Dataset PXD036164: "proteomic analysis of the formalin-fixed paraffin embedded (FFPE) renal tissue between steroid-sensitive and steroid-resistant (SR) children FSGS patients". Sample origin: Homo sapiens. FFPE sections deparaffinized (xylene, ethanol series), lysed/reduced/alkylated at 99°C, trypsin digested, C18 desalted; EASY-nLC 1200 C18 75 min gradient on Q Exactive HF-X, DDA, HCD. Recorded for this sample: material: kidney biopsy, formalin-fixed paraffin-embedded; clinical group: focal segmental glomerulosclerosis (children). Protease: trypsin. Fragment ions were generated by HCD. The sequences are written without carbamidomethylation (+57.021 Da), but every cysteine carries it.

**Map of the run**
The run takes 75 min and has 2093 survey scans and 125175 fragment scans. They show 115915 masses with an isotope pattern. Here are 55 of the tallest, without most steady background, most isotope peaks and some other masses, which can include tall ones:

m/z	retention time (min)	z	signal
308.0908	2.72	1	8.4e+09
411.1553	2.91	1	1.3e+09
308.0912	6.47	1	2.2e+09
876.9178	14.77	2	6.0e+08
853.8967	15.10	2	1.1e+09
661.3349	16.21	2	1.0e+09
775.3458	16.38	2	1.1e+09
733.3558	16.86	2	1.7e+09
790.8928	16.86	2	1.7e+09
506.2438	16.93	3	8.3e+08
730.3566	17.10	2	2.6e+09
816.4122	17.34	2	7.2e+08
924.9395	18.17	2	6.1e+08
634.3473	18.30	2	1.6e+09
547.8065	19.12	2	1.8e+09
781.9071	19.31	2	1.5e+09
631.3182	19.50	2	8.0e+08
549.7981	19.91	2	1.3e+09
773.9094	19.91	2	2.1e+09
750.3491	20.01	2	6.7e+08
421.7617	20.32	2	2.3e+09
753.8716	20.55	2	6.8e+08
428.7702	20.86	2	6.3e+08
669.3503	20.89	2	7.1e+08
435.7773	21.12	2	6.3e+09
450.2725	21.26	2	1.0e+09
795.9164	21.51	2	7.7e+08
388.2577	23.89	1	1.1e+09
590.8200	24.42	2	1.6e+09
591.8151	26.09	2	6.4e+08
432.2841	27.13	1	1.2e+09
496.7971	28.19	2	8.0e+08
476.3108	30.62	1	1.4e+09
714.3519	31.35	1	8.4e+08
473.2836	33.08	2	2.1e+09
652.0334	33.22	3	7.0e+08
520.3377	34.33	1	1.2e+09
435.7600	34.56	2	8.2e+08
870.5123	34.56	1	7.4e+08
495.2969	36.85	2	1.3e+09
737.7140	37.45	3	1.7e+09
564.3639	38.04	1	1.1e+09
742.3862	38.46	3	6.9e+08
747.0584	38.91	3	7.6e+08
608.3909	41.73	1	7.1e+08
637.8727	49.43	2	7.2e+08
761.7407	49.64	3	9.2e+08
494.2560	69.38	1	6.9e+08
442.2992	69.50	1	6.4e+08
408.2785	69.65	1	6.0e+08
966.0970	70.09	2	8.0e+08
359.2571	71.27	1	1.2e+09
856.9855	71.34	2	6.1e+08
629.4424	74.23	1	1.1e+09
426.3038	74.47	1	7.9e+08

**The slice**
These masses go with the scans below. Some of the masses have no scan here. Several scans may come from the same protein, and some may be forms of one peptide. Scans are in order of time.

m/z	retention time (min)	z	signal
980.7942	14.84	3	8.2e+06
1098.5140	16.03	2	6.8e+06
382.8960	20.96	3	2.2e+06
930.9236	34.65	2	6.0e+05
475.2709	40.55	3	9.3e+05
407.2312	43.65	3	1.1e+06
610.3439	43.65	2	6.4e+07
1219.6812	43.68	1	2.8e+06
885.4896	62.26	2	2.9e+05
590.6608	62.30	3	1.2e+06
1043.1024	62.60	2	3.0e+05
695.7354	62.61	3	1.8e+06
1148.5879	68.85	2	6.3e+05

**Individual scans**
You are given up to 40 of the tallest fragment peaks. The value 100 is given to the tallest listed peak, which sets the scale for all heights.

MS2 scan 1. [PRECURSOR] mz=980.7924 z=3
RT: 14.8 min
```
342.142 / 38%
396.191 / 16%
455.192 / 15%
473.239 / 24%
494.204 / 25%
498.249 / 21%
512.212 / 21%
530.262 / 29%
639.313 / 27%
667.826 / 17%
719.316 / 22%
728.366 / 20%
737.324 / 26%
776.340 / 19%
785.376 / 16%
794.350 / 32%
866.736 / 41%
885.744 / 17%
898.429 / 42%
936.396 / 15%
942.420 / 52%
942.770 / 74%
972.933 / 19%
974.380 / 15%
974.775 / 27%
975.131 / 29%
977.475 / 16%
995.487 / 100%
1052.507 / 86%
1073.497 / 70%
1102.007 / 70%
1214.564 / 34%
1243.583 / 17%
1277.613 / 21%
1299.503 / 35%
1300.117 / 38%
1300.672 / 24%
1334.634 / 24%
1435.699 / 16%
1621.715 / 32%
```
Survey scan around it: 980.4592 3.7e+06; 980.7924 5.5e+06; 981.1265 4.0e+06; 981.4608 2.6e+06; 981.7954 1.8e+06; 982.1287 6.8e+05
Peak labels:
y5	473.239
y6 +G	530.262
y8 +PT	728.366
y9 +G	785.376
y10 +P[Oxidation]	898.429
y11 +P	995.487
y11^2+	498.249
y12 +G	1052.507
y14 +PQ	1277.613
y14^2+	639.313
y15 +G	1334.634
y15^2+	667.826
y16 +T	1435.699
y27^2+	1243.583
y28^2+ +P[Oxidation]	1300.117
y31^3+ +P[Oxidation]GG	942.770
b5	342.142
b6 +P[Oxidation]	455.192
b7 +G	512.212
b9 +PQ	737.324
b10 +G	794.350
y11-18	977.475
b7-18	494.204
b9-18	719.316
b10-18	776.340
b21-17^2+	936.396
p-18^3+	974.775
p-17^3+	975.131
int. P[Oxidation]GPQ	396.191
Top candidate: GGP[Oxidation]GGP[Oxidation]GPQGP[Oxidation]P[Oxidation]GKNGETGPQGPP[Oxidation]GPTGPGGDK (likely, 70%)

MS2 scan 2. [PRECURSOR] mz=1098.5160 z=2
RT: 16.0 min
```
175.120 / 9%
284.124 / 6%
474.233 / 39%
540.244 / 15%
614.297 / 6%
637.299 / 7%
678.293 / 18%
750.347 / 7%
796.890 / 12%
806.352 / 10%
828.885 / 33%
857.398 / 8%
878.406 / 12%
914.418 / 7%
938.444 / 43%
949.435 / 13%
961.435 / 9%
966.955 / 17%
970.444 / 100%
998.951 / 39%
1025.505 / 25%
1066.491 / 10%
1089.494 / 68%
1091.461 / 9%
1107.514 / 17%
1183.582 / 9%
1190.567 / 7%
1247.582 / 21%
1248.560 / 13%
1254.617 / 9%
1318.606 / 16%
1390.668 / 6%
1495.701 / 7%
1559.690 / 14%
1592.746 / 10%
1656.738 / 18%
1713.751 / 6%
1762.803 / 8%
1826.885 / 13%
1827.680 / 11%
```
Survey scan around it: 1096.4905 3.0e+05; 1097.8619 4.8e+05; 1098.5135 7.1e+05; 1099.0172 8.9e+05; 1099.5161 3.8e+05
Peak labels:
y1 +R	175.120
y4 +P[Oxidation]GE	474.233
y6 +GM[Oxidation]	678.293
y7 +Q	806.352
y10 +P[Oxidation]GL	1089.494
y11 +T	1190.567
y12 +G	1247.582
y13 +A	1318.606
y16 +P[Oxidation]GA	1559.690
y17 +P	1656.738
y17^2+	828.885
y18^2+ +G	857.398
y20^2+ +P[Oxidation]P[Oxidation]	970.444
y21^2+ +G	998.951
b7	540.244
b8 +P	637.299
b9 +P[Oxidation]	750.347
b11 +GA	878.406
b12 +A	949.435
b14 +GT	1107.514
b17 +P[Oxidation]GL	1390.668
y6-64	614.297
y10-64	1025.505
y12-64	1183.582
y13-64	1254.617
y17-64^2+	796.890
y20-64^2+	938.444
y20-18^2+	961.435
y21-64^2+	966.955
int. GP[Oxidation]P[Oxidation]	284.124
Top candidate: GAAGP[Oxidation]P[Oxidation]GPP[Oxidation]GAAGTP[Oxidation]GLQGM[Oxidation]P[Oxidation]GER (likely, 75%)

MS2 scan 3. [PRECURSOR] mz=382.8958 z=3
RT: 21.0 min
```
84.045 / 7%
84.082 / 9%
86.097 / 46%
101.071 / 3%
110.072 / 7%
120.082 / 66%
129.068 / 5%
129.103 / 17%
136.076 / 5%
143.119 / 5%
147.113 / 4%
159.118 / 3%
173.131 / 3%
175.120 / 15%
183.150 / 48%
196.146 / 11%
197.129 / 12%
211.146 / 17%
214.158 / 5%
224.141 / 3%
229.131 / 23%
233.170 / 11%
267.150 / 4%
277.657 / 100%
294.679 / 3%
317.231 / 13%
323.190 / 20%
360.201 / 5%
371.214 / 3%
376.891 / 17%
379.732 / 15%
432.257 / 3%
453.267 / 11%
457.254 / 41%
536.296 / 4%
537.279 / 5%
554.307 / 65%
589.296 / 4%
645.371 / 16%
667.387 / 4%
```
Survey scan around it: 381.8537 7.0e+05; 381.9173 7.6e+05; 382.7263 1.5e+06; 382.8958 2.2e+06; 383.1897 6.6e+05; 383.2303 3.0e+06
Peak labels:
y1 +R	175.120
y2 +K[Methyl]	317.231
y2^2+	159.118
y3 +D	432.257
y5^2+ +GV	294.679
y6 +G	645.371
y6^2+	323.190
y7^2+ +L	379.732
y8^2+ +F	453.267
b2-18	224.141
b3-18	371.214
a1	101.071
a2	214.158
p-18^3+	376.891
immonium Q-17	84.045
immonium L/I	86.097
immonium F	120.082
Top candidate: QIFLGGVDK[Methyl]R (very likely, 90%)

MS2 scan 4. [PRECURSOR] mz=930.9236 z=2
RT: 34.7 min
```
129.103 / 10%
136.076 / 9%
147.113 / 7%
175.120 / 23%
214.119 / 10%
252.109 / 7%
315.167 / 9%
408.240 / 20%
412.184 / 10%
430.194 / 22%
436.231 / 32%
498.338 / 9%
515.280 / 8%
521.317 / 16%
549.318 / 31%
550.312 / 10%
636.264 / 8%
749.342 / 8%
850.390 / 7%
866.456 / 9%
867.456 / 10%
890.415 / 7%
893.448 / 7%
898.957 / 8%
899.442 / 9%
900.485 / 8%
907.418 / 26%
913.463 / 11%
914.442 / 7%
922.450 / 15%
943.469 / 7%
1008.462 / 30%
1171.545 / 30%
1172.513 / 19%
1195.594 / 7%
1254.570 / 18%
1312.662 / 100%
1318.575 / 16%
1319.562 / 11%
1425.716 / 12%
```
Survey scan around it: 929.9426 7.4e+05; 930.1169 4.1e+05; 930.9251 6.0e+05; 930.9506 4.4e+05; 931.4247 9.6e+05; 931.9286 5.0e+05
Peak labels:
y1 +R	175.120
y4 +DCW	636.264
y5 +L	749.342
y6 +T	850.390
y7 +G	907.418
y8 +T	1008.462
y10 +M[Oxidation]Y	1318.575
b2 +K[Formyl]G	214.119
b3 +T	315.167
b4 +D	430.194
y10-64	1254.570
b4-18	412.184
a1	129.103
immonium Y	136.076
Top candidate: K[Formyl]GTDIM[Oxidation]YTGTLDCWR (likely, 80%); or [Formyl]-KGTDIM[Oxidation]YTGTLDCWR (long shot, 10%)
Same sequence; the site is what is uncertain.

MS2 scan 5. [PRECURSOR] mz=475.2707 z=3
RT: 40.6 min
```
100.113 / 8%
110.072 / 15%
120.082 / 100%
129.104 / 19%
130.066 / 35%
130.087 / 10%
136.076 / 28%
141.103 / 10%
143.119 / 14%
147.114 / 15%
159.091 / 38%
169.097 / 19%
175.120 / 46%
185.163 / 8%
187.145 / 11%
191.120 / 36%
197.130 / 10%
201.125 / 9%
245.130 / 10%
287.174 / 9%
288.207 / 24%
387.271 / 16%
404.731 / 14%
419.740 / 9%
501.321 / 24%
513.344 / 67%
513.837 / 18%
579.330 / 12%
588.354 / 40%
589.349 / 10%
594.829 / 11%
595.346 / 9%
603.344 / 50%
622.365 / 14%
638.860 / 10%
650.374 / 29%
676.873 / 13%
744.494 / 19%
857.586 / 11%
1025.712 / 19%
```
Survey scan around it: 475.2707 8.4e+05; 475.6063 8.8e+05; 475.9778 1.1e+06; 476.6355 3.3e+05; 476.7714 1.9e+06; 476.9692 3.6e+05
Peak labels:
y1 +R	175.120
y2 +L	288.207
y3 +V	387.271
y4 +N	501.321
y5 +S	588.354
y10^2+	603.344
y11^2+ +F	676.873
b5	579.330
b6 +A	650.374
y10-17^2+	594.829
a2	191.120
immonium F	120.082
immonium W	159.091
Top candidate: AFFK[Dimethyl]GAWSNVLR (very likely, 85%)

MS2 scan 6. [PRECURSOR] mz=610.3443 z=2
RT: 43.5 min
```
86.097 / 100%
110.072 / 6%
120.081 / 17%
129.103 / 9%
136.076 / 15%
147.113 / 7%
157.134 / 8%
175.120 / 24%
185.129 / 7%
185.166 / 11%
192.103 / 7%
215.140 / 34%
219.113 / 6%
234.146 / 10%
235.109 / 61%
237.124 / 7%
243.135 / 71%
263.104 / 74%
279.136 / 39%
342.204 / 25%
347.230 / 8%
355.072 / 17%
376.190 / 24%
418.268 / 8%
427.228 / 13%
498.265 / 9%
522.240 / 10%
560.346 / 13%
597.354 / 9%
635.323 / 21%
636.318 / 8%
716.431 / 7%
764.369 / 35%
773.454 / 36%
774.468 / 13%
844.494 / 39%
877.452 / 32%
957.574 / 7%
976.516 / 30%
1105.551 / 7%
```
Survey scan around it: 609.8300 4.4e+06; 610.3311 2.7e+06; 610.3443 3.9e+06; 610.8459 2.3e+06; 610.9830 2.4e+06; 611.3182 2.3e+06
Peak labels:
y1 +K	147.113
y2 +S	234.146
y3 +I	347.230
y4 +A	418.268
y6 +AA	560.346
y8 +GV	716.431
y9 +G	773.454
y10 +A	844.494
y11 +L	957.574
b2 +DF	263.104
b3 +L	376.190
y1-18	129.103
a2	235.109
int. LA-28	157.134
int. LA	185.129
immonium L/I	86.097
immonium F	120.081
Top candidate: DFLAGGVAAAISK (near certain, 99%)
Another precursor seems to contribute: IEVIEIMTDR (2+, m/z 609.83): y1 175.120, b2 243.135, b3 342.204, y4 522.240, y5 635.323, y6 764.369, y7 877.452, y8 976.516

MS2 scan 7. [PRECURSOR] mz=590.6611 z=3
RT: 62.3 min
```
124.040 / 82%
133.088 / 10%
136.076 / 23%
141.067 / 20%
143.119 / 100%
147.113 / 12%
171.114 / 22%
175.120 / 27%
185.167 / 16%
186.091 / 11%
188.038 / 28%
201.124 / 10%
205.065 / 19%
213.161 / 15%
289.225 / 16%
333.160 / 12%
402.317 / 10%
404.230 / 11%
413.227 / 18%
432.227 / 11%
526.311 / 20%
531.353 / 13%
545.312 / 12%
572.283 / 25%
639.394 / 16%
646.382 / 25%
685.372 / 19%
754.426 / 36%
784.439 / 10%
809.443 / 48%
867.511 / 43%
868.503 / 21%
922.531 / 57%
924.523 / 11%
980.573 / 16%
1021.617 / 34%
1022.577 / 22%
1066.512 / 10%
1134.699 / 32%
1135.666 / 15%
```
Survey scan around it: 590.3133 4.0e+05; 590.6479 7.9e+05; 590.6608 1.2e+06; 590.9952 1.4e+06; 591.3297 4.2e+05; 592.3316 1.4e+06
Peak labels:
y1 +K	147.113
y2 +K[Methyl]	289.225
y4 +EI	531.353
y5 +D	646.382
y6 +Y	809.443
y7 +L	922.531
b2 +GM[Oxidation]	205.065
b2-64	141.067
b7-64	572.283
b8-64	685.372
b9-64	784.439
int. GGAF	333.160
immonium Y	136.076
Top candidate: GM[Oxidation]GGAFVLVLYDEIK[Methyl]K (likely, 65%); or GM[Oxidation]GGAFVLVLYDELK[Methyl]K (long shot, 15%); or GM[Oxidation]GGAFVLVLYDEIKK[Methyl] (long shot, 10%)

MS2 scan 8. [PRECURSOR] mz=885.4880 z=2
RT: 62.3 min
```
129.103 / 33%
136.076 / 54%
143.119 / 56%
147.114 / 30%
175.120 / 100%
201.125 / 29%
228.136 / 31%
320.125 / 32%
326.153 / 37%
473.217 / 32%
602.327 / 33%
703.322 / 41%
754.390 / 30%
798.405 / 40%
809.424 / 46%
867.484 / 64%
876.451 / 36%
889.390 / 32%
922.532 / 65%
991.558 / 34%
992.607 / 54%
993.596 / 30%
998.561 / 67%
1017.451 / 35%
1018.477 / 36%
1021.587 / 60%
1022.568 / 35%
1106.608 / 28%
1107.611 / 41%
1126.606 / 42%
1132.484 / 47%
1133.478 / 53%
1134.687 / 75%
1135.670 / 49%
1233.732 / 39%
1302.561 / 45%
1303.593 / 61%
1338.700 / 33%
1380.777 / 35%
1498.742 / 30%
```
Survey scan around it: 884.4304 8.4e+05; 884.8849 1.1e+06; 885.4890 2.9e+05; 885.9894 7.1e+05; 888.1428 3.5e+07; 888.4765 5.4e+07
Peak labels:
y1 +K	147.114
y7	922.532
y8 +V	1021.587
y9 +L	1134.687
y10 +V	1233.732
y1-18	129.103
b6-64	473.217
immonium Y	136.076
Top candidate: GM[Oxidation]GGAFVLVLYDEIK[Methyl]K (long shot, 20%); or GM[Oxidation]GGAFVLVLYDE[Methyl]IKK (long shot, 5%); or GM[Oxidation]GGAFVLVLYD[Methyl]EIKK (long shot, 5%); or GM[Oxidation]GGAFVLVLYDELK[Methyl]K (long shot, 5%)

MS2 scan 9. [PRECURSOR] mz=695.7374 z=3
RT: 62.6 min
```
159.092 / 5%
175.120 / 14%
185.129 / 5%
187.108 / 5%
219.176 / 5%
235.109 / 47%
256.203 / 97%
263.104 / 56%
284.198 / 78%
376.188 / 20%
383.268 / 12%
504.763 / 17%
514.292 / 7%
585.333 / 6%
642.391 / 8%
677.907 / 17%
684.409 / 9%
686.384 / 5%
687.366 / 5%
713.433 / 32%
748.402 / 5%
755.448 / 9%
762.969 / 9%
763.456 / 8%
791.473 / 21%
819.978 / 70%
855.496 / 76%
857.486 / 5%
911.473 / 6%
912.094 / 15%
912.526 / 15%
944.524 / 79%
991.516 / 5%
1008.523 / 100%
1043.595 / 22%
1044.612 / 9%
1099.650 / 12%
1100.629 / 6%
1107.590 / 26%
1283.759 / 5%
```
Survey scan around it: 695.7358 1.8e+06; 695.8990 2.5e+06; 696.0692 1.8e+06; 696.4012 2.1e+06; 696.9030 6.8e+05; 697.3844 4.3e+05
Compared with scan 6, the neutral mass is about 865.52 Da heavier. Shared peaks include that scan's b2 and b3. Moved by the same mass: that scan's y2 to 1099.650 (y10 here), y4 to 1283.759 (y12 here).
Peak labels:
y1 +R	175.120
y4 +PIE	514.292
y5 +A	585.333
y6 +V	684.409
y7 +A	755.448
y10 +SK[Dimethyl]T	1099.650
y12 +AI	1283.759
y12^2+	642.391
y13^2+ +A	677.907
y14^2+ +A	713.433
y15^2+ +V	762.969
y16^2+ +G	791.473
y17^2+ +G	819.978
y18^2+ +A	855.496
b2 +DF	263.104
b3 +L	376.188
a2	235.109
int. LA	185.129
Top candidate: DFLAGGVAAAISK[Dimethyl]TAVAPIER (very likely, 85%)

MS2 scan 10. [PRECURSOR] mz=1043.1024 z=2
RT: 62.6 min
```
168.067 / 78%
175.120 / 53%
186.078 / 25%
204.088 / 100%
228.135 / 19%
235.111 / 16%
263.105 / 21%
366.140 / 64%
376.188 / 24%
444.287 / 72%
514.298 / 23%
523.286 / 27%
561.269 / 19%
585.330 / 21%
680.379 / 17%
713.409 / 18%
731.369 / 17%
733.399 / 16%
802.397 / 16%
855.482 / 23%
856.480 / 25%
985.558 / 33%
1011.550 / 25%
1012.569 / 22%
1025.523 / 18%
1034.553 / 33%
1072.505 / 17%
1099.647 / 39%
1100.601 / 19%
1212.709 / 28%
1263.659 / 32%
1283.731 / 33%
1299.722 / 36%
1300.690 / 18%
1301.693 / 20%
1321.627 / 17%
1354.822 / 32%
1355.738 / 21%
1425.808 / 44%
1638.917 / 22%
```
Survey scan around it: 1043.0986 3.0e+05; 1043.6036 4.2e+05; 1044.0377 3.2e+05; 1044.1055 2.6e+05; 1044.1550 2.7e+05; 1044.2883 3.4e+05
The same neutral mass as scan 9, in a different charge state and at about the same time. Recurring here: that scan's b2, b3, y1, y4, y5, y10 and y18^2+.
Peak labels:
y1 +R	175.120
y4 +PIE	514.298
y5 +A	585.330
y8 +TAV	856.480
y10 +SK[Dimethyl]	1099.647
y11 +I	1212.709
y13 +AA	1354.822
y18^2+	855.482
y20^2+ +FL	985.558
b2 +DF	263.105
b3 +L	376.188
b6 +AGG	561.269
b8 +VA	731.369
b9 +A	802.397
a2	235.111
int. GVA	228.135
Top candidate: DFLAGGVAAAISK[Dimethyl]TAVAPIER (very likely, 85%)

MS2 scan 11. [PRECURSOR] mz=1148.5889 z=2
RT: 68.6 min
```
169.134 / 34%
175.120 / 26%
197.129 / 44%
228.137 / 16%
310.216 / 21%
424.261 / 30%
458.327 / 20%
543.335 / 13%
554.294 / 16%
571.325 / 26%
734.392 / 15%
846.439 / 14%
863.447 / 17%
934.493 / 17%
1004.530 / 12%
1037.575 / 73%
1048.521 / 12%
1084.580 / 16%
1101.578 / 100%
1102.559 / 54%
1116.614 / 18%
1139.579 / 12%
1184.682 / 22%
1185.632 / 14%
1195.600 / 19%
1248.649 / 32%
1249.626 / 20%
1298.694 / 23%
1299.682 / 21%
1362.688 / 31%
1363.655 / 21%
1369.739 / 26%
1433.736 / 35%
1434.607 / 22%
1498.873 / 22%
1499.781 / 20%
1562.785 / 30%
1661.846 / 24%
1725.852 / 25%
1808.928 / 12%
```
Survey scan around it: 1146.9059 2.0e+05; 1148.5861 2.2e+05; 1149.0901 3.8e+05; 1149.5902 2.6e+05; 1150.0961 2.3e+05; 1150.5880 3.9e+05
Peak labels:
y1 +R	175.120
y9	1004.530
y10 +P	1101.578
y11 +F	1248.649
y12 +N	1362.688
y13 +A	1433.736
y14 +E	1562.785
y15 +Y	1725.852
b2 +PV	197.129
b3 +L	310.216
b4 +N	424.261
b5 +F	571.325
b6 +Y	734.392
b7 +E	863.447
b8 +A	934.493
b9 +N	1048.521
b10 +F	1195.600
b12 +PA	1363.655
y12-64	1298.694
y13-64	1369.739
y15-64	1661.846
b5-17	554.294
a2	169.134
a5	543.335
p-18^2+	1139.579
int. LN	228.137
Top candidate: PVLNFYEANFPANVM[Oxidation]DVIAR (near certain, 99%)

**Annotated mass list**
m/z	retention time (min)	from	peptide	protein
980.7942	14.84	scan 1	GGP[Oxidation]GGP[Oxidation]GPQGP[Oxidation]P[Oxidation]GKNGETGPQGPP[Oxidation]GPTGPGGDK (uncertain)	COL3A1, if the peptide is right
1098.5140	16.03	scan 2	GAAGP[Oxidation]P[Oxidation]GPP[Oxidation]GAAGTP[Oxidation]GLQGM[Oxidation]P[Oxidation]GER (uncertain)	COL3A1, if the peptide is right
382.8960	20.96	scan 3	QIFLGGVDK[Methyl]R	SLC25A5
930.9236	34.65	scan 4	K[Formyl]GTDIM[Oxidation]YTGTLDCWR (site uncertain)	SLC25A5
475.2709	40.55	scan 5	AFFK[Dimethyl]GAWSNVLR	SLC25A5 (or a close relative)
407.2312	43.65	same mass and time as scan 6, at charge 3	DFLAGGVAAAISK	SLC25A5
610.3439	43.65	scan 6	DFLAGGVAAAISK	SLC25A5
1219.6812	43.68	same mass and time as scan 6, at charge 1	DFLAGGVAAAISK	SLC25A5
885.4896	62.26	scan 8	GM[Oxidation]GGAFVLVLYDEIK[Methyl]K (only a guess)	SLC25A5 (or a close relative), if the peptide is right
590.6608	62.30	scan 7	GM[Oxidation]GGAFVLVLYDEIK[Methyl]K (site uncertain)	SLC25A5 (or a close relative)
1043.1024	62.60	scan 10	DFLAGGVAAAISK[Dimethyl]TAVAPIER	SLC25A5
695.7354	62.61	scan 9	DFLAGGVAAAISK[Dimethyl]TAVAPIER	SLC25A5
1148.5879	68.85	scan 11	PVLNFYEANFPANVM[Oxidation]DVIAR	DDX5

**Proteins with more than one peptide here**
- Scans 3, 4, 5, 6, 7, 9 and 10: 6 peptides of ADP/ATP translocase 2 (SLC25A5, P05141). These scans cover residues 11-31, 97-106, 245-259 and 269-296 of its 298 residues. 2 of the peptides could also come from a close relative. Scan 8 may belong here too.